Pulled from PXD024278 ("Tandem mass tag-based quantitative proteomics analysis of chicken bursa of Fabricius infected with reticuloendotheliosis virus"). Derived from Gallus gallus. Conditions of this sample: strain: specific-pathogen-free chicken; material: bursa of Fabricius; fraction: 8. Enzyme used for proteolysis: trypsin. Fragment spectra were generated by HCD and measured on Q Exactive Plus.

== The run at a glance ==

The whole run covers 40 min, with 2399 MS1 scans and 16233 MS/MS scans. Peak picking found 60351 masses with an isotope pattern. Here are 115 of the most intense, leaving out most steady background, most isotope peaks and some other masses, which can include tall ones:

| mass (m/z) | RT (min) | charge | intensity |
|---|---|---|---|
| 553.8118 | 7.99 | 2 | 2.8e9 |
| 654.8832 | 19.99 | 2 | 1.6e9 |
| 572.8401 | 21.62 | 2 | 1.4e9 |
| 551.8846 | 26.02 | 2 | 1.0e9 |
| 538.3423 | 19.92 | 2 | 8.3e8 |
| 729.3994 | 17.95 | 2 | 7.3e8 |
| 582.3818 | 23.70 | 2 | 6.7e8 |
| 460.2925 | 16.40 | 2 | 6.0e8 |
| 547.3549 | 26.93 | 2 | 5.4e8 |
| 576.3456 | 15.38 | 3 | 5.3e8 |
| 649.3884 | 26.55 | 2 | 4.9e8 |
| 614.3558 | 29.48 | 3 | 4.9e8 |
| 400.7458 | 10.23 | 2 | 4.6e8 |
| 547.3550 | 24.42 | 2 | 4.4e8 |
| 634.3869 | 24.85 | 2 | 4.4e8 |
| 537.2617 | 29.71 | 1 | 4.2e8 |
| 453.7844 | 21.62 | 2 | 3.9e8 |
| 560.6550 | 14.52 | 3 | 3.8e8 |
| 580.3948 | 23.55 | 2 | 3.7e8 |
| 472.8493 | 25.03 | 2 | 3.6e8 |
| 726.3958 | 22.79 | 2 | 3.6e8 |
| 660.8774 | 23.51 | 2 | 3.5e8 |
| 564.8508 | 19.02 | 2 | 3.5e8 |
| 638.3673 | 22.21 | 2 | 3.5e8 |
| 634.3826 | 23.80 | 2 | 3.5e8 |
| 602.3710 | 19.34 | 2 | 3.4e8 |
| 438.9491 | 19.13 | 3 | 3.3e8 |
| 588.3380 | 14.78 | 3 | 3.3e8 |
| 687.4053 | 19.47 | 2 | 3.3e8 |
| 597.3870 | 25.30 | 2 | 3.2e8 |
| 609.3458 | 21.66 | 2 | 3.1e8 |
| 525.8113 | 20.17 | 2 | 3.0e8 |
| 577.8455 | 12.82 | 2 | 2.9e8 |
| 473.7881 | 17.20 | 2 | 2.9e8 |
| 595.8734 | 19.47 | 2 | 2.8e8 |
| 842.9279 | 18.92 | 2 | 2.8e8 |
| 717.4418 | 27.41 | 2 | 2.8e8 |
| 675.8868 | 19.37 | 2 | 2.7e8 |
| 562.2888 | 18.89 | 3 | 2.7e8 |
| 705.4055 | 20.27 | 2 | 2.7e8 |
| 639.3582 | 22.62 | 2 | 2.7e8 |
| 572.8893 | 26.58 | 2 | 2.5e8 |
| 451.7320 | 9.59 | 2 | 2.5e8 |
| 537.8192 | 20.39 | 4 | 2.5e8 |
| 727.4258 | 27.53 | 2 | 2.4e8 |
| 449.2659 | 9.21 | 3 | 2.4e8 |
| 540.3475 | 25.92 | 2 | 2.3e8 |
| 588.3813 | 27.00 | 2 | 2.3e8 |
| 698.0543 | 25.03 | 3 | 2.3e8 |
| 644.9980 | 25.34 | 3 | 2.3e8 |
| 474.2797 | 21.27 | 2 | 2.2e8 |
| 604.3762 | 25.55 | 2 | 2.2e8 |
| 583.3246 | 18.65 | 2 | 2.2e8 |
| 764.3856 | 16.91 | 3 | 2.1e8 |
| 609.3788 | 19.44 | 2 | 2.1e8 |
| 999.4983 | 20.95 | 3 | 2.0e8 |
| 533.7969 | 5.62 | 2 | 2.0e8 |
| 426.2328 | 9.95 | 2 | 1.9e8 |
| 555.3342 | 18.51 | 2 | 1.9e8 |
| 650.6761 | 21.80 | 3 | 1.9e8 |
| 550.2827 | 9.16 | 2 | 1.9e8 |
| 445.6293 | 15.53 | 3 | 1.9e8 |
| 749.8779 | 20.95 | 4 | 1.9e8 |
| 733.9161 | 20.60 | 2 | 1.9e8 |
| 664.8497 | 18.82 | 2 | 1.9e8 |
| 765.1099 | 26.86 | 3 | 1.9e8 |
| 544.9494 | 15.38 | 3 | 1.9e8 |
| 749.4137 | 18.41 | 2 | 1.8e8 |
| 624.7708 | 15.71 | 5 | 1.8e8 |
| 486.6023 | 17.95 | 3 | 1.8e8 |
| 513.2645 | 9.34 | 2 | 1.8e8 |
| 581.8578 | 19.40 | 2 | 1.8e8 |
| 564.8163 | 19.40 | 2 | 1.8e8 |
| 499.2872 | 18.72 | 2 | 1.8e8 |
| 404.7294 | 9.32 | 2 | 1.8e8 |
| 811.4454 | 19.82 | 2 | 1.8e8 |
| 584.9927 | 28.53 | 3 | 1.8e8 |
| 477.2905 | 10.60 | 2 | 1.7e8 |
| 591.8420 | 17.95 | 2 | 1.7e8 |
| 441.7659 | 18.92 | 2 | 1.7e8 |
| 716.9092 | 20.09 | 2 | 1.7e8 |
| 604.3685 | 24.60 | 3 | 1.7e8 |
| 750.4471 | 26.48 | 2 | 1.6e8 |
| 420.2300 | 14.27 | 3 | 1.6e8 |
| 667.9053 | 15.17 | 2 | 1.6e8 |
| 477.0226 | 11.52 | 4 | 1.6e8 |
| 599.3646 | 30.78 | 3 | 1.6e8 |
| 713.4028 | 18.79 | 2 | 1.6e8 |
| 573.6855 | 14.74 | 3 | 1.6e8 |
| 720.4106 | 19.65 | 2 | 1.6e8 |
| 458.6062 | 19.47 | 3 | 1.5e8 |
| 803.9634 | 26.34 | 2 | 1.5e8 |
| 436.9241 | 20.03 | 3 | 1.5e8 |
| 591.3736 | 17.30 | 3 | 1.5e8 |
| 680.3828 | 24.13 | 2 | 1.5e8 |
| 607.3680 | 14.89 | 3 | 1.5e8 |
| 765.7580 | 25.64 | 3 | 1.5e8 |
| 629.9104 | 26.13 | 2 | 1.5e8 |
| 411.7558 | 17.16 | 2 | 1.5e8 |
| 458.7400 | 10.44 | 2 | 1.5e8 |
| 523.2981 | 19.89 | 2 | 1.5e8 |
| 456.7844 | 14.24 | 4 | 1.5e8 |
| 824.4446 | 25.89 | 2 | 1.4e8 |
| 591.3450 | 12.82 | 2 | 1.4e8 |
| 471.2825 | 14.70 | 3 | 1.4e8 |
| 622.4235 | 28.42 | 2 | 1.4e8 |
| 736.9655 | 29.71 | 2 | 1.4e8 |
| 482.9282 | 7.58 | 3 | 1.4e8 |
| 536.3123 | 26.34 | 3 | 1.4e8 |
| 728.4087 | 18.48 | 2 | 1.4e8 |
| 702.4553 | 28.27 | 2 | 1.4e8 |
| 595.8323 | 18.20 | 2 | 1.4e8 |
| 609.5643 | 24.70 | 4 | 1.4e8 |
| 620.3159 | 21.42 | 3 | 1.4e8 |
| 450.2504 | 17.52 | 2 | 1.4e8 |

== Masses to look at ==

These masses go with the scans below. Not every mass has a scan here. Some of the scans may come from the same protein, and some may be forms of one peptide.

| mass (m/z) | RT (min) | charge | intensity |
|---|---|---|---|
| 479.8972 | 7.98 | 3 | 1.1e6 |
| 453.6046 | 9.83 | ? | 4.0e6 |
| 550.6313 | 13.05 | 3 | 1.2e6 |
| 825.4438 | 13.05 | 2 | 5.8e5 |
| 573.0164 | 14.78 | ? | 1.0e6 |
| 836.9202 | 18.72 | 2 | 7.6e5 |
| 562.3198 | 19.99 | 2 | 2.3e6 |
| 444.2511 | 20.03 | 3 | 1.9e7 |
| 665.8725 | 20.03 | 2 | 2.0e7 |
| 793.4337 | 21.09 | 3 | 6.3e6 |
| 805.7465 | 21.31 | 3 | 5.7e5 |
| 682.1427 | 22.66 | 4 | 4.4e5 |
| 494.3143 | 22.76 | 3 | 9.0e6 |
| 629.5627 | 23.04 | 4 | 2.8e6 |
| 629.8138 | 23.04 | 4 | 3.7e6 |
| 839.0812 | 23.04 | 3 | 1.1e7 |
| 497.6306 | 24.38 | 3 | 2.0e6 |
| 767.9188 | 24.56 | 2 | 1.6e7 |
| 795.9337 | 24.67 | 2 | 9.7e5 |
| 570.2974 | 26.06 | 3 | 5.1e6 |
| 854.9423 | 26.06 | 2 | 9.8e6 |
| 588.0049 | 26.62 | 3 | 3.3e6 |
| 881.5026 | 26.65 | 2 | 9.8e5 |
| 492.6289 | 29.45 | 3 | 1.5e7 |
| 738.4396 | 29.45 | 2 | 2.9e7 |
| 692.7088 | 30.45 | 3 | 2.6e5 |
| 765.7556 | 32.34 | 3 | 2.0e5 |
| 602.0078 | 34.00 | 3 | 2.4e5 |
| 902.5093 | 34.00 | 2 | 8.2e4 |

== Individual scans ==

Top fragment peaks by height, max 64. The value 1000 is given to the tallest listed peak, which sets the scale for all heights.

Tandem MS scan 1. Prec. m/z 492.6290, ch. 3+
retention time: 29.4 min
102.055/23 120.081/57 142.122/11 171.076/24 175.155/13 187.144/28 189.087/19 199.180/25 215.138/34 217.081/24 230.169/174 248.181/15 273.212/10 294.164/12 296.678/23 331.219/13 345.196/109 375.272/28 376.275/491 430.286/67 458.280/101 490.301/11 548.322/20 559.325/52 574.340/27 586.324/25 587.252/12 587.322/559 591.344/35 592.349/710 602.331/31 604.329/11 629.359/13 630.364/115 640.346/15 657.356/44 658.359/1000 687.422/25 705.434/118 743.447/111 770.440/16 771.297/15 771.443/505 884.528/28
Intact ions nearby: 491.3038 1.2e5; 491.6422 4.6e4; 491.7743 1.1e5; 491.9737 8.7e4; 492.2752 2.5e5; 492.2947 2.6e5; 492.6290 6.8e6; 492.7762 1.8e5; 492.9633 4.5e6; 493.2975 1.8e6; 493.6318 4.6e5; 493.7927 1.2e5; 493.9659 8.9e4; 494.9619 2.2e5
Peak assignments: y1 +K[TMT6plex] at 376.275, y3 +TD at 592.349, y3++ at 296.678, y4 +I at 705.434, b1 +[TMT6plex]-D at 345.196, b2 +L at 458.280, b3 +E at 587.322, b4 +A at 658.359, b5 +L at 771.443, b6 +I at 884.528, y3-H2O at 574.340, y4-H2O at 687.422, b4-H2O at 640.346, a2 at 430.286, a3 at 559.325, a4 at 630.364, a5 at 743.447, internal IT-CO at 187.144, internal TD-CO at 189.087, internal IT at 215.138, internal TD at 217.081, E immonium at 102.055, tag ion at 230.169
Proposed peptides:
#1 [TMT6plex]-DLEALITDK[TMT6plex], probability 99%
Protein: Phosphoglucomutase 5 (PGM5, A0A8V0YJR4)

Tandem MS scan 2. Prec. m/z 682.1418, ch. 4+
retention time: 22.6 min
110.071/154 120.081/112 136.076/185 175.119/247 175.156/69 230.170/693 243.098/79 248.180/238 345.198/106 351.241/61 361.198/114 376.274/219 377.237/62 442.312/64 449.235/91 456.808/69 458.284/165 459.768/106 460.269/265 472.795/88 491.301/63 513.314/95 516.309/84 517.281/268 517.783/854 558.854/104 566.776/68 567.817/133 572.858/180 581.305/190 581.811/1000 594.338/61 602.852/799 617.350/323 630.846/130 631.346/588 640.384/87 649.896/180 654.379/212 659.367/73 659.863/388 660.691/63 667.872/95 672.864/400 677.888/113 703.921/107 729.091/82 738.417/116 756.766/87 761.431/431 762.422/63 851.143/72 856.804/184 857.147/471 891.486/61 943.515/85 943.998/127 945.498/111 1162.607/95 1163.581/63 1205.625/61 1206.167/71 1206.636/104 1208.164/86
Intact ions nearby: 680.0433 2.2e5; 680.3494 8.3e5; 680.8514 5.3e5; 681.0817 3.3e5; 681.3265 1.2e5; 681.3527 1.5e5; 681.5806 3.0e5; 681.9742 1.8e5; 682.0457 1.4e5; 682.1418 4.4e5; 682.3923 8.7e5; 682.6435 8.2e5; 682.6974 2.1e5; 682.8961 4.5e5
Peak assignments: y1 +R at 175.119, y4 +PLQ at 513.314, y8++ at 602.852, y13++ at 891.486, y15+++ +K[TMT6plex]E at 756.766, b2 +[TMT6plex]-LD at 458.284, b4++ +K[TMT6plex]E at 472.795, b5++ +S at 516.309, b6++ +L at 572.858, b7++ +Y at 654.379, b8++ +V at 703.921, b9++ +N[Deamidated] at 761.431, b13+++ at 738.417, b16+++ +PLQ at 851.143, y8-NH3++ at 594.338, precursor-NH3++++ at 677.888, Y immonium at 136.076, tag ion at 230.170
Proposed peptides:
#1 [TMT6plex]-LDK[TMT6plex]ESLYVN[Deamidated]GYNK[TMT6plex]PLQR, probability 98%
Protein: SEA domain-containing protein (A0A8V1AE66)

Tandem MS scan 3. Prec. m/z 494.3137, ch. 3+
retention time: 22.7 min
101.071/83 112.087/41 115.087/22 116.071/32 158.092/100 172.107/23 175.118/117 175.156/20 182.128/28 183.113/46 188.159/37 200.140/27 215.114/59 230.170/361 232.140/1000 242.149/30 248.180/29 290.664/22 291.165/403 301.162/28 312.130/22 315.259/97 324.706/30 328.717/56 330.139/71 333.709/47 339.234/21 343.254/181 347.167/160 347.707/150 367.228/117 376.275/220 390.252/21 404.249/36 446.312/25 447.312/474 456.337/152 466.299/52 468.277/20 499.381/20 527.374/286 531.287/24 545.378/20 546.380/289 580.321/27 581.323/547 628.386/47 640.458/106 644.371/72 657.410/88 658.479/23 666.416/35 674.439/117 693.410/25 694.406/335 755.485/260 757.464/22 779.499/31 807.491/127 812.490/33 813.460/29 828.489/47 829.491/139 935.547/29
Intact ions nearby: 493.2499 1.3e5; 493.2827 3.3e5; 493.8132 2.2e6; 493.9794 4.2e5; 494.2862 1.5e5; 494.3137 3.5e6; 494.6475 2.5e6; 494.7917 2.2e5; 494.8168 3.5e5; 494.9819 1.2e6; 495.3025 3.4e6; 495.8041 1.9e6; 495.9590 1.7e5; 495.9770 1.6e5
Peak assignments: y1 +K[TMT6plex] at 376.275, y2 +A at 447.312, y3 +V at 546.380, y4 +Q at 674.439, b1 +[TMT6plex]-H at 367.228, b2 +V at 466.299, b3 +D at 581.323, b3++ at 291.165, b4 +L at 694.406, b4++ at 347.707, b5 +L at 807.491, b5++ at 404.249, b6 +Q at 935.547, b6++ at 468.277, y4-NH3 at 657.410, a1 at 339.234, a4 at 666.416, a5 at 779.499, internal LQ at 242.149, Q immonium at 101.071, tag ion at 230.170
Proposed peptides:
#1 [TMT6plex]-HVDLLQVAK[TMT6plex], probability 99%
Protein: Outer mitochondrial transmembrane helix translocase (ATAD1, F1NT80)

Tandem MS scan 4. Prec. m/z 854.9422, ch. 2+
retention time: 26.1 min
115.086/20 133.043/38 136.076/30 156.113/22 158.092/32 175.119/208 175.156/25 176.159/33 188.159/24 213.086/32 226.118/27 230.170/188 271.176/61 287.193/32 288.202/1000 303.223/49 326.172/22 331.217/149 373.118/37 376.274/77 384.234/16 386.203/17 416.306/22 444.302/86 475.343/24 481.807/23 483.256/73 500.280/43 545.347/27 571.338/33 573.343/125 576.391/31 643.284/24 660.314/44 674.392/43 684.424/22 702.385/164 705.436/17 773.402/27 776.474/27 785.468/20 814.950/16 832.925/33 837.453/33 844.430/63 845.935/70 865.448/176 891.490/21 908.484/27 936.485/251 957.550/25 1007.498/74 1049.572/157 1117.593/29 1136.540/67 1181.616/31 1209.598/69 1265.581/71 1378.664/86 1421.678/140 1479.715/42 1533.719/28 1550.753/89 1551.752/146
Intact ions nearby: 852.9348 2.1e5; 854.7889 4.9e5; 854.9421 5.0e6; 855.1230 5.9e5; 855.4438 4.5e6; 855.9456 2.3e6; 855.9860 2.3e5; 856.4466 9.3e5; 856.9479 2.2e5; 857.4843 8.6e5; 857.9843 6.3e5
Peak assignments: y1 +R at 175.119, y2 +L at 288.202, y4 +PD at 500.280, y5 +C[Carbamidomethyl] at 660.314, y6 +I at 773.402, y7 +A at 844.430, y8 +Y at 1007.498, y9 +E at 1136.540, y10 +E at 1265.581, y11 +L at 1378.664, b1 +[TMT6plex]-T at 331.217, b2 +L at 444.302, b3 +E at 573.343, b4 +E at 702.385, b5 +Y at 865.448, b6 +A at 936.485, b7 +I at 1049.572, b8 +C[Carbamidomethyl] at 1209.598, b10 +PD at 1421.678, y1-NH3 at 158.092, y2-NH3 at 271.176, y3-NH3 at 386.203, y4-NH3 at 483.256, y5-NH3 at 643.284, a1 at 303.223, a2 at 416.306, a3 at 545.347, a4 at 674.392, a5 at 837.453, precursor-H2O++ at 845.935, internal PD at 213.086, internal PDL at 326.172, internal C[Carbamidomethyl]PD at 373.118, C(cam) immonium at 133.043, Y immonium at 136.076, tag ion at 230.170
Proposed peptides:
#1 [TMT6plex]-TLEEYAIC[Carbamidomethyl]PDLR, probability 99%
Protein: Phosphoglucomutase 5 (PGM5, A0A8V0YJR4)

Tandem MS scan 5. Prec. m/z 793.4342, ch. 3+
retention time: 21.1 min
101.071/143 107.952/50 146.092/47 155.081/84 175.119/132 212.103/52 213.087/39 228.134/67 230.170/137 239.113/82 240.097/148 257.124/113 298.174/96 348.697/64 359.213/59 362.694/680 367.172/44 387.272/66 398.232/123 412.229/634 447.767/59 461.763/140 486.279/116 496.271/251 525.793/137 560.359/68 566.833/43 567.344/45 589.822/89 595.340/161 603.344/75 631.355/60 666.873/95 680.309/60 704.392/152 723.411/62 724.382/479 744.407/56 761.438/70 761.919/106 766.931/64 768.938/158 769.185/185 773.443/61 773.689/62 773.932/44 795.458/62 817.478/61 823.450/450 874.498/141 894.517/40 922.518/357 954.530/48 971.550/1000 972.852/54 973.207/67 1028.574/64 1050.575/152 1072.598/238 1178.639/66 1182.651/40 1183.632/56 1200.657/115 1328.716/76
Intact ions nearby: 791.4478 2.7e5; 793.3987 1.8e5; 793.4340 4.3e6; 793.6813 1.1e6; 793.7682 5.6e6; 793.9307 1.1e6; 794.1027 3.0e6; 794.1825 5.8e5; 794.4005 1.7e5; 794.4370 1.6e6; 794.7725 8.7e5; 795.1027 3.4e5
Peak assignments: y1 +R at 175.119, y3 +VL at 387.272, y5 +SE at 603.344, y6 +T at 704.392, y7 +L at 817.478, y8 +G at 874.498, y9 +P at 971.550, y9++ at 486.279, y10 +T at 1072.598, y11 +Q at 1200.657, y12 +Q at 1328.716, b1 +[TMT6plex]-E at 359.213, b2 +H at 496.271, b3 +V at 595.340, b3++ at 298.174, b4 +E at 724.382, b4++ at 362.694, b5 +V at 823.450, b5++ at 412.229, b6 +V at 922.518, b6++ at 461.763, b7 +Q at 1050.575, b7++ at 525.793, b8 +Q at 1178.639, b8++ at 589.822, y9-NH3 at 954.530, y11-H2O at 1182.651, y11-NH3 at 1183.632, a3 at 567.344, a5 at 795.458, a6 at 894.517, internal PG at 155.081, internal VQ at 228.134, internal QQ at 257.124, Q immonium at 101.071, tag ion at 230.170
Proposed peptides:
#1 [TMT6plex]-EHVEVVQQQTPGLTSEVLR, probability 99%
Protein: E74 like ETS transcription factor 1 (ELF1, A0A8V0XCD1)

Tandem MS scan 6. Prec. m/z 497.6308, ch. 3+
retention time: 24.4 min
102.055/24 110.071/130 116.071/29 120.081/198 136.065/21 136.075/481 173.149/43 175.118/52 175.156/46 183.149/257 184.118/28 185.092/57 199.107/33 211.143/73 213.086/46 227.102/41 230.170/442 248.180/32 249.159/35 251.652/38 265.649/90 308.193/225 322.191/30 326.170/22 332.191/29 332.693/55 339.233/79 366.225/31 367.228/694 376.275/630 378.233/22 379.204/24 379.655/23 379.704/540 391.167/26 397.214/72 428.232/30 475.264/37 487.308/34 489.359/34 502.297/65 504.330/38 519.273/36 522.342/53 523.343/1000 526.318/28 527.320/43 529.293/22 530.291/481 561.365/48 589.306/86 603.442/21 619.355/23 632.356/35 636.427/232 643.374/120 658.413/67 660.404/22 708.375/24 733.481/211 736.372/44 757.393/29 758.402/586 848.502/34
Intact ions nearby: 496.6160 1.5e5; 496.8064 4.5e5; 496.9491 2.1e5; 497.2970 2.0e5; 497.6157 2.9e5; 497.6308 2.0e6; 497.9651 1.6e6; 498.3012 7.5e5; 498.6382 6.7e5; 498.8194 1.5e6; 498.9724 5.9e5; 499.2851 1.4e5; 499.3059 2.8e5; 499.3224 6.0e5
Peak assignments: y1 +K[TMT6plex] at 376.275, y2 +F at 523.343, y3 +L at 636.427, y4 +P at 733.481, y5 +D at 848.502, b1 +[TMT6plex]-H at 367.228, b1++ at 184.118, b2 +Y at 530.291, b2++ at 265.649, b3 +I at 643.374, b3++ at 322.191, b4 +D at 758.402, b4++ at 379.704, b5++ +P at 428.232, a1 at 339.233, a2 at 502.297, internal PL-CO at 183.149, internal DP-CO at 185.092, internal PL at 211.143, internal DP at 213.086, internal IDP at 326.170, H immonium at 110.071, F immonium at 120.081, Y immonium at 136.075, tag ion at 230.170
Proposed peptides:
#1 [TMT6plex]-HYIDPLFK[TMT6plex], probability 99%
Protein: SEA domain-containing protein (A0A8V1AE66)

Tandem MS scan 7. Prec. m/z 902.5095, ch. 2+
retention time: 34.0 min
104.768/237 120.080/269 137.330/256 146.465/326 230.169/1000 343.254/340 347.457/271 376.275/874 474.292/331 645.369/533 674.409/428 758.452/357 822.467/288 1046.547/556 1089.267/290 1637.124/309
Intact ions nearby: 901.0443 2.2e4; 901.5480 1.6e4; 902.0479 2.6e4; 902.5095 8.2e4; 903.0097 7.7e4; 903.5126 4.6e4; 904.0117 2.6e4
Peak assignments: y1 +K[TMT6plex] at 376.275, y4 +GPD at 645.369, y5 +L at 758.452, b1 +[TMT6plex]-L at 343.254, b2 +M at 474.292, b4 +LS at 674.409, b7 +WAD at 1046.547, tag ion at 230.169
Proposed peptides:
#1 [TMT6plex]-LMLSWADLGPDK[TMT6plex], probability 95%
Protein: PX domain-containing protein kinase-like protein (PXK, A0A3Q2U3Q2)

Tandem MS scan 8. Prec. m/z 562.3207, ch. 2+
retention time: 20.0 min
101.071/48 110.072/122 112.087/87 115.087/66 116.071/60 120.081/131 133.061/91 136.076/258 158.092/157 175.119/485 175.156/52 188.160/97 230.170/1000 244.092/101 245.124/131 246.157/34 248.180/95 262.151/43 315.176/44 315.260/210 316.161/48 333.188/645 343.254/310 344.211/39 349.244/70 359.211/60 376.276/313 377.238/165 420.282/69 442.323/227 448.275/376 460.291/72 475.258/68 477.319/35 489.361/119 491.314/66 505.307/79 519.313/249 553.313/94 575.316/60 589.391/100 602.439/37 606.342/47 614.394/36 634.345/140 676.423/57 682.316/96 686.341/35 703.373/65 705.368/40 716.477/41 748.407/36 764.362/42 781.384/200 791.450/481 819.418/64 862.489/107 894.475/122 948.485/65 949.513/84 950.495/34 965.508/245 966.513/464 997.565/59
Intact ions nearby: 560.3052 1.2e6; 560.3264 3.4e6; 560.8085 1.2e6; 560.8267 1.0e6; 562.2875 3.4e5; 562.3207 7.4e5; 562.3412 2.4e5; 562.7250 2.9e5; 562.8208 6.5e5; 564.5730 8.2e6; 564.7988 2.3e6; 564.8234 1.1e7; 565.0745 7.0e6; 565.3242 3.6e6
Peak assignments: y1 +R at 175.119, y2 +S at 262.151, y3 +A at 333.188, y6 +FSD at 682.316, y7 +V at 781.384, b1 +[TMT6plex]-I at 343.254, b2 +V at 442.323, b3 +F at 589.391, b4 +S at 676.423, b5 +D at 791.450, b6 +A at 862.489, b7 +S at 949.513, y1-NH3 at 158.092, y2-NH3 at 245.124, y3-H2O at 315.176, y3-NH3 at 316.161, y7-NH3 at 764.362, a1 at 315.260, precursor-H2O++ at 553.313, R-NH3 immonium at 112.087, F immonium at 120.081, tag ion at 230.170
Proposed peptides:
#1 [TMT6plex]-IVFSDASR, probability 99%
Protein: Phosphoglucomutase 5 (PGM5, A0A8V0YJR4)

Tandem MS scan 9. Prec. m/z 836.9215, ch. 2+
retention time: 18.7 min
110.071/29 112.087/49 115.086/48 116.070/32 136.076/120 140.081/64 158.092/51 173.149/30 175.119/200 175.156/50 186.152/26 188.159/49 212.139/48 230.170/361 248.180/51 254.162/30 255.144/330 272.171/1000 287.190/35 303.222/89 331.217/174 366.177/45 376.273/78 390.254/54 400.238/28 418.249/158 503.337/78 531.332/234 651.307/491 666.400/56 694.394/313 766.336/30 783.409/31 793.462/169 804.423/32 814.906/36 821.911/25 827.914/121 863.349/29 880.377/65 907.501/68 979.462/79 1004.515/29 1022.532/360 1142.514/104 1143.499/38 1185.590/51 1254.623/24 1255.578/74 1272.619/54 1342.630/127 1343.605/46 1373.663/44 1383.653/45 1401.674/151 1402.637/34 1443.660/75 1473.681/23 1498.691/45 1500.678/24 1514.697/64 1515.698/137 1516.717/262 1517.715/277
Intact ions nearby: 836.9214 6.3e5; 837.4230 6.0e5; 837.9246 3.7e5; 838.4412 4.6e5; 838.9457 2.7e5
Peak assignments: y1 +R at 175.119, y2 +P at 272.171, y5 +YSE at 651.307, y6 +D at 766.336, y7 +N at 880.377, y9 +YV at 1142.514, y10 +L at 1255.578, y11 +S at 1342.630, b1 +[TMT6plex]-T at 331.217, b2 +S at 418.249, b3 +L at 531.332, b4 +Y at 694.394, b5 +V at 793.462, b6 +N at 907.501, b7 +D at 1022.532, b8 +Y at 1185.590, b9 +S at 1272.619, b10 +E at 1401.674, y1-NH3 at 158.092, y2-H2O at 254.162, y2-NH3 at 255.144, y7-NH3 at 863.349, b2-H2O at 400.238, b7-H2O at 1004.515, b9-H2O at 1254.623, b10-H2O at 1383.653, a1 at 303.222, a2 at 390.254, a3 at 503.337, a4 at 666.400, precursor-H2O++ at 827.914, R-NH3 immonium at 112.087, Y immonium at 136.076, tag ion at 230.170
Proposed peptides:
#1 [TMT6plex]-TSLYVNDYSEPR, probability 99%
Protein: SEA domain-containing protein (A0A8V1AE66)

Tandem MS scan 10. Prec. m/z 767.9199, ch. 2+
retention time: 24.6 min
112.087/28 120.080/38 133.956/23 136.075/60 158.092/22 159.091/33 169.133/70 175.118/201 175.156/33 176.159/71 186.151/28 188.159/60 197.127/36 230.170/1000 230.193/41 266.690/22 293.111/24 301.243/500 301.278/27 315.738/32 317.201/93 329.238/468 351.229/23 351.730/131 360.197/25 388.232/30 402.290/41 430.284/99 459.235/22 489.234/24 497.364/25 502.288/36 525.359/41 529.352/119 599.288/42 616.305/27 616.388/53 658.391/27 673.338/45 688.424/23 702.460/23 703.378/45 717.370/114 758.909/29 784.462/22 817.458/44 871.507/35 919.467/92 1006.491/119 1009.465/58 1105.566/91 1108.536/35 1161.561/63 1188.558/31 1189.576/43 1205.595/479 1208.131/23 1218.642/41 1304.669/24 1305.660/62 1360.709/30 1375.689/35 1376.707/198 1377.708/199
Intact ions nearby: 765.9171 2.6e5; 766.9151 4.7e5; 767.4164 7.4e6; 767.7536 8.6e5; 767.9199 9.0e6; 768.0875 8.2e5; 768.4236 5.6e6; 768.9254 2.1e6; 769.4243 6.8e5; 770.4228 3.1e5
Peak assignments: y1 +R at 175.118, y6 at 717.370, y8 +YE at 1009.465, y9 +V at 1108.536, y10 +P at 1205.595, b1 +[TMT6plex]-V at 329.238, b3 +PV at 525.359, b4 +Y at 688.424, b5 +E at 817.458, y1-NH3 at 158.092, y5-NH3 at 599.288, y10-NH3 at 1188.558, a1 at 301.243, a3 at 497.364, precursor-NH3++ at 758.909, internal PVYE at 489.234, R-NH3 immonium at 112.087, Y immonium at 136.075, W immonium at 159.091, tag ion at 230.170
Proposed peptides:
#1 [TMT6plex]-VPVYETPTGWR with an M+1 precursor, probability 99%
Protein: Phosphoglucomutase 5 (PGM5, A0A8V0YJR4)

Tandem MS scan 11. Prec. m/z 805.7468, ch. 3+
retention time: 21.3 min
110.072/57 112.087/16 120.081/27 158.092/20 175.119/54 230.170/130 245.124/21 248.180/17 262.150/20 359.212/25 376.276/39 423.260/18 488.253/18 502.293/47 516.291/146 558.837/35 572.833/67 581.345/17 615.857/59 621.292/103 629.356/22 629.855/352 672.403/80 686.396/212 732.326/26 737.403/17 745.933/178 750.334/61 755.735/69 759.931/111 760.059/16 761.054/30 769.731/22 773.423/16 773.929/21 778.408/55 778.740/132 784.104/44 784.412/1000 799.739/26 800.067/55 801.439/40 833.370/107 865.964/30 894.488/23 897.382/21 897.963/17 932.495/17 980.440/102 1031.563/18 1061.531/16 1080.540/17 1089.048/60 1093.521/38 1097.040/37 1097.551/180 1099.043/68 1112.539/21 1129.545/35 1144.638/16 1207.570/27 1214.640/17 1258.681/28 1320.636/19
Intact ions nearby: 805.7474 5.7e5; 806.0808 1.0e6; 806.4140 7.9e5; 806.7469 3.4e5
Peak assignments: y1 +R at 175.119, y2 +S at 262.150, y6 at 621.292, y7 +E at 750.334, y8 +M[Oxidation] at 897.382, b1 +[TMT6plex]-E at 359.212, b2 +E at 488.253, b3++ +K[TMT6plex] at 423.260, b5 +GE at 1031.563, b5++ at 516.291, b6++ +L at 572.833, b7++ +N at 629.855, b8++ +L at 686.396, b9++ +F at 759.931, b11++ +M[Oxidation]E at 897.963, y1-NH3 at 158.092, y2-NH3 at 245.124, y7-H2O at 732.326, y8-CH4SO at 833.370, y9-CH4SO at 980.440, y10-CH4SO at 1093.521, y11-CH4SO at 1207.570, b16-NH3++ at 1112.539, precursor-CH4SO+++ at 784.412, precursor-H2O+++ at 799.739, precursor-NH3+++ at 800.067, R-NH3 immonium at 112.087, F immonium at 120.081, tag ion at 230.170
Proposed peptides:
#1 [TMT6plex]-EEK[TMT6plex]GELNLFM[Oxidation]EGSNTSR, probability 99%
Protein: YTH domain-containing family protein (YTHDC1, A0A8V0XR11)

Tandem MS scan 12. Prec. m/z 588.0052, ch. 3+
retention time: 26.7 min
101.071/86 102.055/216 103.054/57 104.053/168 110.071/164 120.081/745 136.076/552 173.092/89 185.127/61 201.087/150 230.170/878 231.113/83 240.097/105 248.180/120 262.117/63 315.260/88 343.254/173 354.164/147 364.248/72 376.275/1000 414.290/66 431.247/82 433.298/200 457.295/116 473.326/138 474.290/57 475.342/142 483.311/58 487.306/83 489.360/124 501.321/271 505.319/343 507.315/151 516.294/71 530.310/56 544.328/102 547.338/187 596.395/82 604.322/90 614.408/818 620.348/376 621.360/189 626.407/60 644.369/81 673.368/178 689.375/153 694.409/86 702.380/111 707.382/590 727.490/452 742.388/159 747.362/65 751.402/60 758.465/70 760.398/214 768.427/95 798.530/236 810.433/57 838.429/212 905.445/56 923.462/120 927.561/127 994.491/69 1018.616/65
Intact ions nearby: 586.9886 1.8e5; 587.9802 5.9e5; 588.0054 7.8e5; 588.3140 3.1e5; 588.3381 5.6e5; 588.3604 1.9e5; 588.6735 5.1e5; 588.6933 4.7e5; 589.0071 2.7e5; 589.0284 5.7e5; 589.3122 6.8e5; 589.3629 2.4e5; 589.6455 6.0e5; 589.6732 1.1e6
Peak assignments: y1 +K[TMT6plex] at 376.275, y2 +E at 505.319, y3 +D at 620.348, y4 +S at 707.382, b1 +[TMT6plex]-I at 343.254, b2 +A at 414.290, b3 +S at 501.321, b4 +L at 614.408, b5 +I at 727.490, b6 +A at 798.530, b7 +E at 927.561, y2-H2O at 487.306, y4-H2O at 689.375, b3-H2O at 483.311, b4-H2O at 596.395, a1 at 315.260, a3 at 473.326, internal AE-CO at 173.092, internal IA at 185.127, internal AE at 201.087, Q immonium at 101.071, E immonium at 102.055, tag ion at 230.170
Proposed peptides:
#1 [TMT6plex]-IASLIAEQSDEK[TMT6plex], probability 99%
Protein: Ring finger protein 214 (RNF214, A0A8V0ZZE9)

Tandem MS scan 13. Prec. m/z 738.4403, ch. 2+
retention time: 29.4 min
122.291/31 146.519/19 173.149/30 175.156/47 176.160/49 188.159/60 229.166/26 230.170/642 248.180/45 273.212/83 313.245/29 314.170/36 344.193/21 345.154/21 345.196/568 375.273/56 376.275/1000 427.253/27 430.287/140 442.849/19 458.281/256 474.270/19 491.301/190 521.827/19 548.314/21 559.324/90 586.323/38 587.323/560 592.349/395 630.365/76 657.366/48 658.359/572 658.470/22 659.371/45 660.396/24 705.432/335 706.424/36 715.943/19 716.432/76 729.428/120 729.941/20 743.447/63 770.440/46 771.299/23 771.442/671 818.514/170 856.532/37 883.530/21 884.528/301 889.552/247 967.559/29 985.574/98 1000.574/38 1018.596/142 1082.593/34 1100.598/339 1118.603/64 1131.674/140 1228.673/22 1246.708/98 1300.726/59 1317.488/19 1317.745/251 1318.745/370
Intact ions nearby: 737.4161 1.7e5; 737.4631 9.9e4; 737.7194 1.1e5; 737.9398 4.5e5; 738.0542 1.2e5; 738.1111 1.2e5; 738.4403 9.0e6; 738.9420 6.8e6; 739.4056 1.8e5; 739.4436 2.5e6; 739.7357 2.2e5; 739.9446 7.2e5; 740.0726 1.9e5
The same neutral mass as scan 1, at another charge and at about the same time. Recurring here: that scan's b2, b3, b4, b5, b6, y1, y3 and y4.
Peak assignments: y1 +K[TMT6plex] at 376.275, y2 +D at 491.301, y3 +T at 592.349, y4 +I at 705.432, y5 +L at 818.514, y6 +A at 889.552, y7 +E at 1018.596, y8 +L at 1131.674, b1 +[TMT6plex]-D at 345.196, b2 +L at 458.281, b3 +E at 587.323, b4 +A at 658.359, b5 +L at 771.442, b6 +I at 884.528, b7 +T at 985.574, b8 +D at 1100.598, y2-NH3 at 474.270, b7-H2O at 967.559, b8-H2O at 1082.593, a2 at 430.287, a3 at 559.324, a4 at 630.365, a5 at 743.447, a6 at 856.532, precursor-H2O++ at 729.428, internal LEA at 314.170, internal LEAL at 427.253, tag ion at 230.170
Proposed peptides:
#1 [TMT6plex]-DLEALITDK[TMT6plex], probability 99%
Protein: Phosphoglucomutase 5 (PGM5, A0A8V0YJR4)

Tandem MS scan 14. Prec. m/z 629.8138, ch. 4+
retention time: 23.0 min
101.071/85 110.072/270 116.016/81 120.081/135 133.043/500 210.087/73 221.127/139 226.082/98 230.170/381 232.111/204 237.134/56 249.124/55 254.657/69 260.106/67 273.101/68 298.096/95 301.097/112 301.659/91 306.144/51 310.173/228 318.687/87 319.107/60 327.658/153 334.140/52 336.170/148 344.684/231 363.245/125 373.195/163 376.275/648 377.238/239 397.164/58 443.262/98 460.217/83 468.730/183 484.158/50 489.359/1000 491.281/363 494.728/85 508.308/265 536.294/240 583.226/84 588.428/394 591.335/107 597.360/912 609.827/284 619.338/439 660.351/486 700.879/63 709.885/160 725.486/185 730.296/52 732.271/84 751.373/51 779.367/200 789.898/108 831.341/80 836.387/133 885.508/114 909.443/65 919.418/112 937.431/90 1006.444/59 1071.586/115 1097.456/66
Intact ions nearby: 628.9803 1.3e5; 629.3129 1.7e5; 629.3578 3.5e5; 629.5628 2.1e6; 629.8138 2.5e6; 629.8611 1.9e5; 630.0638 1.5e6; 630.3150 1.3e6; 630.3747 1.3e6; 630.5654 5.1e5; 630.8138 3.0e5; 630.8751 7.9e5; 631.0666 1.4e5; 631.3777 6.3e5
Peak assignments: y1 +K[TMT6plex] at 376.275, y2 +I at 489.359, y3 +V at 588.428, y4 +H at 725.486, y4++ at 363.245, y5 +C[Carbamidomethyl] at 885.508, y5++ at 443.262, y7 +GE at 1071.586, y7++ at 536.294, y8++ +F at 609.827, y9++ +T at 660.351, y10++ +V at 709.885, y11++ +C[Carbamidomethyl] at 789.898, b1 +[TMT6plex]-F at 377.238, b2 +N at 491.281, b3 +Q at 619.338, b4 +C[Carbamidomethyl] at 779.367, b5 +G at 836.387, b6 +T at 937.431, b7 +C[Carbamidomethyl] at 1097.456, y10-H2O++ at 700.879, b6-H2O at 919.418, a4 at 751.373, a6 at 909.443, internal TF-CO at 221.127, internal C[Carbamidomethyl]V-CO at 232.111, internal HV at 237.134, internal TF at 249.124, internal C[Carbamidomethyl]V at 260.106, internal C[Carbamidomethyl]H at 298.096, internal C[Carbamidomethyl]GT-H2O at 301.097, internal TFG at 306.144, internal C[Carbamidomethyl]GT at 319.107, internal FGE at 334.140, internal C[Carbamidomethyl]HV at 397.164, internal GEC[Carbamidomethyl]H at 484.158, Q immonium at 101.071, H immonium at 110.072, F immonium at 120.081, C(cam) immonium at 133.043, tag ion at 230.170
Proposed peptides:
#1 [TMT6plex]-FNQC[Carbamidomethyl]GTC[Carbamidomethyl]VTFGEC[Carbamidomethyl]HVIK[TMT6plex] with an M+1 precursor, probability 99%
Protein: Cathepsin Z (CTSZ, A0A8V0YVC1)

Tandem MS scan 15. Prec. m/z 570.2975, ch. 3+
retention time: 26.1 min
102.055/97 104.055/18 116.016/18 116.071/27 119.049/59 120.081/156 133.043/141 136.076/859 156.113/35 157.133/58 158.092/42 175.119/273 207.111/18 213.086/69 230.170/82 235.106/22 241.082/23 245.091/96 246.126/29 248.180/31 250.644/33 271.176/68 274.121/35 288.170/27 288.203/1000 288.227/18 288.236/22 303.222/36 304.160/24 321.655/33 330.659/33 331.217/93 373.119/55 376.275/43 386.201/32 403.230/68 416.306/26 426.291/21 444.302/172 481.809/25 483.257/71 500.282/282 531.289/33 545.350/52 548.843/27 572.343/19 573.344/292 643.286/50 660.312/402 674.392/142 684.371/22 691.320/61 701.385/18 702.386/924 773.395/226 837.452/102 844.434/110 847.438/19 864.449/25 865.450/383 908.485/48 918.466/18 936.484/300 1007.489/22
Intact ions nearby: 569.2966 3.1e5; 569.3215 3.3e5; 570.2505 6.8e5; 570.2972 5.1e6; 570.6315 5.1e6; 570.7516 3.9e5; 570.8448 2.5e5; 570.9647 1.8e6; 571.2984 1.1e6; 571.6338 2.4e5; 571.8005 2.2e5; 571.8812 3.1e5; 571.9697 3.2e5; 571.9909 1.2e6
Same neutral mass as scan 4, at another charge and at about the same time. Recurring here: scan 4's b6, y1, y2, y4, y5, y6, y7 and y8.
Peak assignments: y1 +R at 175.119, y2 +L at 288.203, y3 +D at 403.230, y4 +P at 500.282, y4++ at 250.644, y5 +C[Carbamidomethyl] at 660.312, y5++ at 330.659, y6 +I at 773.395, y7 +A at 844.434, y8 +Y at 1007.489, b1 +[TMT6plex]-T at 331.217, b2 +L at 444.302, b3 +E at 573.344, b4 +E at 702.386, b5 +Y at 865.450, b6 +A at 936.484, y1-NH3 at 158.092, y2-NH3 at 271.176, y3-NH3 at 386.201, y4-NH3 at 483.257, y5-NH3 at 643.286, y5-H2O++ at 321.655, b2-H2O at 426.291, b4-H2O at 684.371, b5-H2O at 847.438, a1 at 303.222, a2 at 416.306, a3 at 545.350, a4 at 674.392, a5 at 837.452, a6 at 908.485, internal YA-CO at 207.111, internal PD at 213.086, internal YA at 235.106, internal IC[Carbamidomethyl]-CO at 246.126, internal IC[Carbamidomethyl] at 274.121, internal C[Carbamidomethyl]PD at 373.119, E immonium at 102.055, C(cam) immonium at 133.043, Y immonium at 136.076, tag ion at 230.170
Proposed peptides:
#1 [TMT6plex]-TLEEYAIC[Carbamidomethyl]PDLR, probability 99%
Protein: Phosphoglucomutase 5 (PGM5, A0A8V0YJR4)

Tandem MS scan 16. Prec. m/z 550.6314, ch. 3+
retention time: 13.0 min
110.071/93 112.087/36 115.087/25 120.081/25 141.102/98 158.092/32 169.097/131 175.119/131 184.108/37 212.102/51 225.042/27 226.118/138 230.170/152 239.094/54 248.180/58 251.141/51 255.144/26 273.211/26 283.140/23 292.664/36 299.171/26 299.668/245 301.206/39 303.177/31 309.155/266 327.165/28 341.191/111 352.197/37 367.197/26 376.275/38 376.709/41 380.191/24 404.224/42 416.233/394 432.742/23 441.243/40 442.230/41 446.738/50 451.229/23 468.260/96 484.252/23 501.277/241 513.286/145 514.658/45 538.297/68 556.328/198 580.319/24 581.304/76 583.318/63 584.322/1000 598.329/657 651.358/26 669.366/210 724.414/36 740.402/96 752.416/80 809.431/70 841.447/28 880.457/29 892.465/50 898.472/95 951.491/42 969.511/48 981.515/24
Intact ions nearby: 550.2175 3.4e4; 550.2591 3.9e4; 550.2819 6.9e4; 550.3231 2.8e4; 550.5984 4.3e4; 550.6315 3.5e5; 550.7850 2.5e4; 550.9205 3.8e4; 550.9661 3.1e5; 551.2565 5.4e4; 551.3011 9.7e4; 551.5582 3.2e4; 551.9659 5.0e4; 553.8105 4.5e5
Peak assignments: y1 +R at 175.119, y3 +AG at 303.177, y4 +T at 404.224, y5 +P at 501.277, y5++ at 251.141, y6 +P at 598.329, y6++ at 299.668, y7 +A at 669.366, y8 +A at 740.402, y9 +T at 841.447, y10 +G at 898.472, y11 +A at 969.511, b1 +[TMT6plex]-A at 301.206, b2 +D at 416.233, b3 +P at 513.286, b4 +A at 584.322, b6 +PA at 752.416, b7 +G at 809.431, b9 +TA at 981.515, y1-NH3 at 158.092, y5-NH3 at 484.252, y6-H2O at 580.319, y6-NH3 at 581.304, y7-H2O at 651.358, y10-H2O at 880.457, y11-H2O at 951.491, b8-H2O at 892.465, a1 at 273.211, a4 at 556.328, a6 at 724.414, internal PA-CO at 141.102, internal PA at 169.097, internal PAG at 226.118, internal PAGT at 327.165, internal APPT at 367.197, R-NH3 immonium at 112.087, tag ion at 230.170
Proposed peptides:
#1 [TMT6plex]-ADPAPAGTAAPPTAGR, probability 99%
Protein: RRM domain-containing protein (A0A8V0Z6I0)

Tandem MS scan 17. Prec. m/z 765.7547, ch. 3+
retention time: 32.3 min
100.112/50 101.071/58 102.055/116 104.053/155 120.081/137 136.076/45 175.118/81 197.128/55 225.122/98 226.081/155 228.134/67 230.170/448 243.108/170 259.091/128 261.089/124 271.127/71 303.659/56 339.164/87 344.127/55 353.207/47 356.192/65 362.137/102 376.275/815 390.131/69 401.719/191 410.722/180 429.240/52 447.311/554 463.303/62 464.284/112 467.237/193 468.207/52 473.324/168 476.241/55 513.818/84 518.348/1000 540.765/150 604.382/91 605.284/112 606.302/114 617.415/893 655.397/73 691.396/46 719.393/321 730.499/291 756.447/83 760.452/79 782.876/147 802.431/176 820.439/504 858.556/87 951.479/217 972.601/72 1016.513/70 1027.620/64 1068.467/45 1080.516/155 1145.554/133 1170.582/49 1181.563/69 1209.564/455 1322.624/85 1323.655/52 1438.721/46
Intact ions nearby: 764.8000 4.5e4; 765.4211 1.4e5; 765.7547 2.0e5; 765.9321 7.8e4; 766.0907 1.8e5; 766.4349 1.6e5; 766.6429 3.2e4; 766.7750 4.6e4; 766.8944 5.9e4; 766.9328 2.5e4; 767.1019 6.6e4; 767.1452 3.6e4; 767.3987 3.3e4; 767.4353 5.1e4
Peak assignments: y1 +K[TMT6plex] at 376.275, y2 +A at 447.311, y3 +A at 518.348, y4 +V at 617.415, y5 +L at 730.499, y6 +Q at 858.556, y7 +N at 972.601, b5 at 719.393, b6 +T at 820.439, b7 +M at 951.479, b8 +E at 1080.516, b9 +E at 1209.564, b5-CH4SO at 655.397, b6-CH4SO at 756.447, b6-H2O at 802.431, a5 at 691.396, a9 at 1181.563, internal LN at 228.134, internal NQ at 243.108, internal EE at 259.091, internal ME at 261.089, internal TME-H2O at 344.127, internal LNQ at 356.192, internal TME at 362.137, internal MEE at 390.131, Q immonium at 101.071, E immonium at 102.055, M immonium at 104.053, tag ion at 230.170
Proposed peptides:
#1 [TMT6plex]-TM[Oxidation]AGLTMEELNQLVAAK[TMT6plex] with an M+1 precursor, probability 99%
Protein: Ring finger protein 214 (RNF214, A0A8V0ZZE9)

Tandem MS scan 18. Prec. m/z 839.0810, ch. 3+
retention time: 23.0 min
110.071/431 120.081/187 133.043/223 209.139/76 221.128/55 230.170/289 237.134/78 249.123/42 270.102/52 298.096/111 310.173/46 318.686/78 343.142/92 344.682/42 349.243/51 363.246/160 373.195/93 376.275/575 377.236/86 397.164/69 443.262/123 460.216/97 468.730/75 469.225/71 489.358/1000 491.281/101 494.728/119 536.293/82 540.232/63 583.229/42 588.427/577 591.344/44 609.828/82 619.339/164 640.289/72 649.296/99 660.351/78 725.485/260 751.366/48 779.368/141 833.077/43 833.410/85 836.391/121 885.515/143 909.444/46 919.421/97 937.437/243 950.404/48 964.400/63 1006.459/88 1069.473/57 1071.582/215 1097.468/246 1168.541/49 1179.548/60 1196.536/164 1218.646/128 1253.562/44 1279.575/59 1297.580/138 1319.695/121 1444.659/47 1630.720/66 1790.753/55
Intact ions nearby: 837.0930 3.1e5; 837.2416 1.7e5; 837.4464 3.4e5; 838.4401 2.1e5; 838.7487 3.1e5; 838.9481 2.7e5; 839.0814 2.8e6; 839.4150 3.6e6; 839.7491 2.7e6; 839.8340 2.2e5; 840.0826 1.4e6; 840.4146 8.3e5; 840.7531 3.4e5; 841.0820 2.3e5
Peak assignments: y1 +K[TMT6plex] at 376.275, y2 +I at 489.358, y3 +V at 588.427, y4 +H at 725.485, y4++ at 363.246, y5 +C[Carbamidomethyl] at 885.515, y5++ at 443.262, y7 +GE at 1071.582, y7++ at 536.293, y8 +F at 1218.646, y8++ at 609.828, y9 +T at 1319.695, y9++ at 660.351, b1 +[TMT6plex]-F at 377.236, b2 +N at 491.281, b3 +Q at 619.339, b4 +C[Carbamidomethyl] at 779.368, b5 +G at 836.391, b6 +T at 937.437, b7 +C[Carbamidomethyl] at 1097.468, b8 +V at 1196.536, b9 +T at 1297.580, b10 +F at 1444.659, b12 +GE at 1630.720, b13 +C[Carbamidomethyl] at 1790.753, b14++ +H at 964.400, b6-H2O at 919.421, b9-H2O at 1279.575, a1 at 349.243, a3 at 591.344, a6 at 909.444, a7 at 1069.473, a8 at 1168.541, precursor-H2O+++ at 833.077, precursor-NH3+++ at 833.410, internal HV-CO at 209.139, internal TF-CO at 221.128, internal HV at 237.134, internal TF at 249.123, internal C[Carbamidomethyl]H-CO at 270.102, internal C[Carbamidomethyl]H at 298.096, internal C[Carbamidomethyl]HV at 397.164, H immonium at 110.071, F immonium at 120.081, C(cam) immonium at 133.043, tag ion at 230.170
Proposed peptides:
#1 [TMT6plex]-FNQC[Carbamidomethyl]GTC[Carbamidomethyl]VTFGEC[Carbamidomethyl]HVIK[TMT6plex], probability 99%
Protein: Cathepsin Z (CTSZ, A0A8V0YVC1)

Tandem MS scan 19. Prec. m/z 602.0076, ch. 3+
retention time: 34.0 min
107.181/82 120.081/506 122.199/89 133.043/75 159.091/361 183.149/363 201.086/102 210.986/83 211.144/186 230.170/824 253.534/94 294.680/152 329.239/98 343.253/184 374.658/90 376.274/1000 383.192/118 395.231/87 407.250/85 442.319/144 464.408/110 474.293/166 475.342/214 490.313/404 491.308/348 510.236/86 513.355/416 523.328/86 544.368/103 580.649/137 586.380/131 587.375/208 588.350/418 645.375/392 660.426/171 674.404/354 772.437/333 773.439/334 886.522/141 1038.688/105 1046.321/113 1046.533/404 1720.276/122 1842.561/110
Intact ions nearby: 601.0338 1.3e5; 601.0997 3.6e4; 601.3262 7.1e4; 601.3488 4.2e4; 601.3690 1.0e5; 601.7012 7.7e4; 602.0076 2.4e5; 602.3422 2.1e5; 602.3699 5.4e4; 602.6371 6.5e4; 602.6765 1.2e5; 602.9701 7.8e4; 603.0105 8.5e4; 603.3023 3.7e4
Same neutral mass as scan 7, in a different charge state and at about the same time. Recurring here: that scan's b1, b2, b4, y1 and y4.
Peak assignments: y1 +K[TMT6plex] at 376.274, y3 +PD at 588.350, y3++ at 294.680, y4 +G at 645.375, b1 +[TMT6plex]-L at 343.253, b2 +M at 474.293, b3 +L at 587.375, b4 +S at 674.404, internal DLGP at 383.192, W immonium at 159.091, tag ion at 230.170
Proposed peptides:
#1 [TMT6plex]-LMLSWADLGPDK[TMT6plex], probability 99%
Protein: PX domain-containing protein kinase-like protein (PXK, A0A3Q2U3Q2)

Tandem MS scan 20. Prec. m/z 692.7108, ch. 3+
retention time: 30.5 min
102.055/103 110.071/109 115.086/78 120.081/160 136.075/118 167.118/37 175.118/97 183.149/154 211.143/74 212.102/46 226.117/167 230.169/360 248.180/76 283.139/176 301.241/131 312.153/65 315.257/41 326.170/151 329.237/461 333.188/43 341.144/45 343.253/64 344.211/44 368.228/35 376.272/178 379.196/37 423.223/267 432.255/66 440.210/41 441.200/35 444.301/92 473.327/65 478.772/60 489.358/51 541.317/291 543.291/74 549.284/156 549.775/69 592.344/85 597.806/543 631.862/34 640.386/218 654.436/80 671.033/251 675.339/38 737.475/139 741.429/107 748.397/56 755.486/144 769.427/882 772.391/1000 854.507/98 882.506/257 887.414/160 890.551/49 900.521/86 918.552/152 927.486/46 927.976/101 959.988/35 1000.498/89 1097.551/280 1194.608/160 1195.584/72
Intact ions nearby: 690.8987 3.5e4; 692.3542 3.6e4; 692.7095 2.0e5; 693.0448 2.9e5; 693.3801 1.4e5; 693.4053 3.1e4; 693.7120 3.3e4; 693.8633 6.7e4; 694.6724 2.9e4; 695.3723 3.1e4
Peak assignments: y1 +R at 175.118, y3 +SA at 333.188, y4 +V at 432.255, y6 +NE at 675.339, y7 +P at 772.391, y8 +D at 887.414, y9 +L at 1000.498, y10 +P at 1097.551, y10++ at 549.284, y11 +P at 1194.608, y11++ at 597.806, b1 +[TMT6plex]-V at 329.237, b3 +PD at 541.317, b4 +V at 640.386, b5 +E at 769.427, b6 +L at 882.506, y5-H2O at 543.291, a1 at 301.241, a5 at 741.429, internal LP-CO at 183.149, internal LP at 211.143, internal PN at 212.102, internal PDV at 312.153, internal PLD at 326.170, internal PNE at 341.144, internal PPLD at 423.223, internal LDPN at 440.210, E immonium at 102.055, tag ion at 230.169
Proposed peptides:
#1 [TMT6plex]-VPDVELPPLDPNEVSAR, probability 99%
Protein: Ribonucleoprotein, PTB binding 1 (LOC107050992, A0A8V0XCX2)

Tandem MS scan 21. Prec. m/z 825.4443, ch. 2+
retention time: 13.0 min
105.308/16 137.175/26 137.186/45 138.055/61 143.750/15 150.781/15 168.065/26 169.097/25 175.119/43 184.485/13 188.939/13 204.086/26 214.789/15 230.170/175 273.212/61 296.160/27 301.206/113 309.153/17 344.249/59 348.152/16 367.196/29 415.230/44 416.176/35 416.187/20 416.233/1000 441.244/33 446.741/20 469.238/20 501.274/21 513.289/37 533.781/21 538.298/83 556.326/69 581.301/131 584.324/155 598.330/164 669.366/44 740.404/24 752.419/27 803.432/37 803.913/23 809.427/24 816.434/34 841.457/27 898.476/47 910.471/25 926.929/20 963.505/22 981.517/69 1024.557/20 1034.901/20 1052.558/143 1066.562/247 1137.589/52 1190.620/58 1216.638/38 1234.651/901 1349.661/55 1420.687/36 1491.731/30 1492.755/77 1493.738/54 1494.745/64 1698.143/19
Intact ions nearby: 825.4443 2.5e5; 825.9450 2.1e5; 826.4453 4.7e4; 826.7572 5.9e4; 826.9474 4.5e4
Same neutral mass as scan 16, at another charge and at about the same time. Recurring here: scan 16's b9, y1, y5, y6, y7, y8, y9 and y10.
Peak assignments: y1 +R at 175.119, y5 at 501.274, y6 +P at 598.330, y7 +A at 669.366, y8 +A at 740.404, y9 +T at 841.457, y10 +G at 898.476, y12 +PA at 1066.562, y12++ at 533.781, y13 +A at 1137.589, y14 +P at 1234.651, y15 +D at 1349.661, b1 +[TMT6plex]-A at 301.206, b2 +D at 416.233, b3 +P at 513.289, b4 +A at 584.324, b6 +PA at 752.419, b7 +G at 809.427, b8 +T at 910.471, b9 +A at 981.517, b10 +A at 1052.558, y6-NH3 at 581.301, y14-H2O at 1216.638, b9-H2O at 963.505, a1 at 273.212, a4 at 556.326, a10 at 1024.557, precursor-H2O++ at 816.434, internal PA at 169.097, internal PPT at 296.160, internal APPT at 367.196, internal PAGTAA at 469.238, tag ion at 230.170
Proposed peptides:
#1 [TMT6plex]-ADPAPAGTAAPPTAGR, probability 99%
Protein: RRM domain-containing protein (A0A8V0Z6I0)

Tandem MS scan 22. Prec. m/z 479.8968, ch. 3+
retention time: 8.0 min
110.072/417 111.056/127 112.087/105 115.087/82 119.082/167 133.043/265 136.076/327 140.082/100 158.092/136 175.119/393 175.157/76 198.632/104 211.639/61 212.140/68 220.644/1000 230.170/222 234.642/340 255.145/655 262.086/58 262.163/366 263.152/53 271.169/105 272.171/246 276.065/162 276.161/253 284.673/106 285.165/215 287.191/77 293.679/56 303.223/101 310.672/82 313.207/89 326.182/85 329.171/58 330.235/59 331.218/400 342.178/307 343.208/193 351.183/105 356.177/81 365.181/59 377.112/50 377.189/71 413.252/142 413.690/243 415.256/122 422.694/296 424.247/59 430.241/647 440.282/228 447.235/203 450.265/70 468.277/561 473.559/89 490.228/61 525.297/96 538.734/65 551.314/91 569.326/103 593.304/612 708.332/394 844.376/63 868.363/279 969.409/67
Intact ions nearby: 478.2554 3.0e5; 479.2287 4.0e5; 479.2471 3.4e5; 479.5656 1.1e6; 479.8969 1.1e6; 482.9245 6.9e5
Peak assignments: y1 +R at 175.119, y2 +P at 272.171, y3 +A at 343.208, y4 +S at 430.241, y5 +Y at 593.304, y6 +D at 708.332, y7 +C[Carbamidomethyl] at 868.363, y8 +T at 969.409, b1 +[TMT6plex]-T at 331.218, b2 +H at 468.277, b2++ at 234.642, b3 +T at 569.326, b3++ at 285.165, b4++ +C[Carbamidomethyl] at 365.181, b5 +D at 844.376, b5++ at 422.694, y1-NH3 at 158.092, y2-NH3 at 255.145, y3-NH3 at 326.182, b2-H2O at 450.265, b3-H2O at 551.314, b3-H2O++ at 276.161, b4-H2O++ at 356.177, b5-H2O++ at 413.690, b7-H2O++ at 538.734, a1 at 303.223, a2 at 440.282, precursor-H2O+++ at 473.559, internal TC[Carbamidomethyl] at 262.086, internal C[Carbamidomethyl]D at 276.065, internal TC[Carbamidomethyl]D at 377.112, H immonium at 110.072, R-NH3 immonium at 112.087, C(cam) immonium at 133.043, Y immonium at 136.076, tag ion at 230.170
Proposed peptides:
#1 [TMT6plex]-THTC[Carbamidomethyl]DYSAPR with an M+1 precursor, probability 99%
Protein: PX domain-containing protein kinase-like protein (PXK, A0A3Q2U3Q2)

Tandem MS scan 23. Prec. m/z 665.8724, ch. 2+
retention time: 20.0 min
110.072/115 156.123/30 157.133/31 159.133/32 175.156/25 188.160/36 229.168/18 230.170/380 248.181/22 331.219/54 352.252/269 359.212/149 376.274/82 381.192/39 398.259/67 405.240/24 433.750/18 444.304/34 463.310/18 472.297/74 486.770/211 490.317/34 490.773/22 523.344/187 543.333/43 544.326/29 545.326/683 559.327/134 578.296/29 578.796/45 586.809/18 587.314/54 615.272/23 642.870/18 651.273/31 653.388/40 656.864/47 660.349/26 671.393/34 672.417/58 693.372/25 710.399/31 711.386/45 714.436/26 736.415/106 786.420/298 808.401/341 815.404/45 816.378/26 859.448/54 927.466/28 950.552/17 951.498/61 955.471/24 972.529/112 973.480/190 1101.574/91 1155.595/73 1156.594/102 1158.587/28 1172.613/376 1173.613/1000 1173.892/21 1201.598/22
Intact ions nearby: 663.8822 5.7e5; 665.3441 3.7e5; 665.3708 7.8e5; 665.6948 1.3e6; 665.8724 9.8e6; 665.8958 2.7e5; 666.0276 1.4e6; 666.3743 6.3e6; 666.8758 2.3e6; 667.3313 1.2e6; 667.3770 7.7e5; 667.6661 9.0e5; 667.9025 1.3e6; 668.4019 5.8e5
Peak assignments: y1 +K[TMT6plex] at 376.274, y2 +F at 523.344, y3 +D[Cation:Na] at 660.349, y5 +AQ at 859.448, y6 +I at 972.529, y6++ at 486.770, b1 +[TMT6plex]-E at 359.212, b2 +I at 472.297, b3 +A at 543.333, b4 +Q at 671.393, b5 +D[Cation:Na] at 808.401, b6 +F at 955.471, b4-H2O at 653.388, a1 at 331.219, a2 at 444.304, precursor-H2O++ at 656.864, tag ion at 230.170
Proposed peptides:
#1 [TMT6plex]-EIAQDFK[TMT6plex] with a sodium ion in place of a proton (+21.982 Da); the site is not settled, probability 90%
Protein: Histone H3.2 (H3-I, P84229) (or a close relative)

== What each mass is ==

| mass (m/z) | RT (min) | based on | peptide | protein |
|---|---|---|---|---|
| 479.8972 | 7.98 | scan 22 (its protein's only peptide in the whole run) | [TMT6plex]-THTC[Carbamidomethyl]DYSAPR with an M+1 precursor | PXK (rests on one peptide) |
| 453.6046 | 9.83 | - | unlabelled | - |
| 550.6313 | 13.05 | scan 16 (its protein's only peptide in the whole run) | [TMT6plex]-ADPAPAGTAAPPTAGR | RRM domain-containing protein (A0A8V0Z6I0) (rests on one peptide) |
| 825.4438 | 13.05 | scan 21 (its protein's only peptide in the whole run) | [TMT6plex]-ADPAPAGTAAPPTAGR | RRM domain-containing protein (A0A8V0Z6I0) (rests on one peptide) |
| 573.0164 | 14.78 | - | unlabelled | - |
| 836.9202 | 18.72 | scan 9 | [TMT6plex]-TSLYVNDYSEPR | SEA domain-containing protein (A0A8V1AE66) |
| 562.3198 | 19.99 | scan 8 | [TMT6plex]-IVFSDASR | PGM5 |
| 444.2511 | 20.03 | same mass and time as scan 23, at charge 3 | [TMT6plex]-EIAQDFK[TMT6plex] and a sodium ion in place of a proton (+21.982 Da), position not fixed by the fragments | H3-I (or a close relative) |
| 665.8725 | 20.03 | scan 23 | [TMT6plex]-EIAQDFK[TMT6plex] and a sodium ion in place of a proton (+21.982 Da), position not fixed by the fragments | H3-I (or a close relative) |
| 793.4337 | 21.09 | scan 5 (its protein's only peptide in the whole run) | [TMT6plex]-EHVEVVQQQTPGLTSEVLR | ELF1 (rests on one peptide) |
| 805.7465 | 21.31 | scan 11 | [TMT6plex]-EEK[TMT6plex]GELNLFM[Oxidation]EGSNTSR | YTHDC1 |
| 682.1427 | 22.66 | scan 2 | [TMT6plex]-LDK[TMT6plex]ESLYVN[Deamidated]GYNK[TMT6plex]PLQR | SEA domain-containing protein (A0A8V1AE66) |
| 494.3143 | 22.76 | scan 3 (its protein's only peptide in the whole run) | [TMT6plex]-HVDLLQVAK[TMT6plex] | ATAD1 (rests on one peptide) |
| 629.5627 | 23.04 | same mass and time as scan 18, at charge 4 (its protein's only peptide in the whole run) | [TMT6plex]-FNQC[Carbamidomethyl]GTC[Carbamidomethyl]VTFGEC[Carbamidomethyl]HVIK[TMT6plex] | CTSZ (rests on one peptide) |
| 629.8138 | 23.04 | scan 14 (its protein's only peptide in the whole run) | [TMT6plex]-FNQC[Carbamidomethyl]GTC[Carbamidomethyl]VTFGEC[Carbamidomethyl]HVIK[TMT6plex] with an M+1 precursor | CTSZ (rests on one peptide) |
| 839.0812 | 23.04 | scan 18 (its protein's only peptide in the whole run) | [TMT6plex]-FNQC[Carbamidomethyl]GTC[Carbamidomethyl]VTFGEC[Carbamidomethyl]HVIK[TMT6plex] | CTSZ (rests on one peptide) |
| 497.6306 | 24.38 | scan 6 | [TMT6plex]-HYIDPLFK[TMT6plex] | SEA domain-containing protein (A0A8V1AE66) |
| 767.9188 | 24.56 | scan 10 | [TMT6plex]-VPVYETPTGWR with an M+1 precursor | PGM5 |
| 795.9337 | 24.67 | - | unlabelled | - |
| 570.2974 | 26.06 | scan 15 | [TMT6plex]-TLEEYAIC[Carbamidomethyl]PDLR | PGM5 |
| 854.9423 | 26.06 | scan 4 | [TMT6plex]-TLEEYAIC[Carbamidomethyl]PDLR | PGM5 |
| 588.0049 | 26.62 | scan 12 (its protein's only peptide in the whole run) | [TMT6plex]-IASLIAEQSDEK[TMT6plex] | RNF214 (rests on one peptide) |
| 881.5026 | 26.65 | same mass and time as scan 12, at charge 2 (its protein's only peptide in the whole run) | [TMT6plex]-IASLIAEQSDEK[TMT6plex] | RNF214 (rests on one peptide) |
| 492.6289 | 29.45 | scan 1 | [TMT6plex]-DLEALITDK[TMT6plex] | PGM5 |
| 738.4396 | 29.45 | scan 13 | [TMT6plex]-DLEALITDK[TMT6plex] | PGM5 |
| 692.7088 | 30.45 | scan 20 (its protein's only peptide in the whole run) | [TMT6plex]-VPDVELPPLDPNEVSAR | Ribonucleoprotein, PTB binding 1 (A0A8V0XCX2) (rests on one peptide) |
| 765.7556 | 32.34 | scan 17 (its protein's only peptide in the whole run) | [TMT6plex]-TM[Oxidation]AGLTMEELNQLVAAK[TMT6plex] with an M+1 precursor | RNF214 (rests on one peptide) |
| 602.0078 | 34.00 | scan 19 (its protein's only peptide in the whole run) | [TMT6plex]-LMLSWADLGPDK[TMT6plex] | PXK (rests on one peptide) |
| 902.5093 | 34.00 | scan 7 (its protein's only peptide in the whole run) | [TMT6plex]-LMLSWADLGPDK[TMT6plex] | PXK (rests on one peptide) |

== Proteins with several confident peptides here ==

- Scans 1, 4, 8, 10, 13 and 15: 4 peptides of Phosphoglucomutase 5 (PGM5, A0A8V0YJR4). These scans cover residues 158-169, 341-351, 435-443 and 483-490 of its 553 residues.
- Scans 2, 6 and 9: 3 peptides of SEA domain-containing protein (A0A8V1AE66). These scans cover residues 79-90, 215-231 and 279-286 of its 523 residues.
- Scans 7, 19 and 22: 2 peptides of PX domain-containing protein kinase-like protein (PXK, A0A3Q2U3Q2). These scans cover residues 176-187 and 566-575 of its 577 residues.
- Scans 12 and 17: 2 peptides of Ring finger protein 214 (RNF214, A0A8V0ZZE9). These scans cover residues 213-224 and 491-507 of its 609 residues.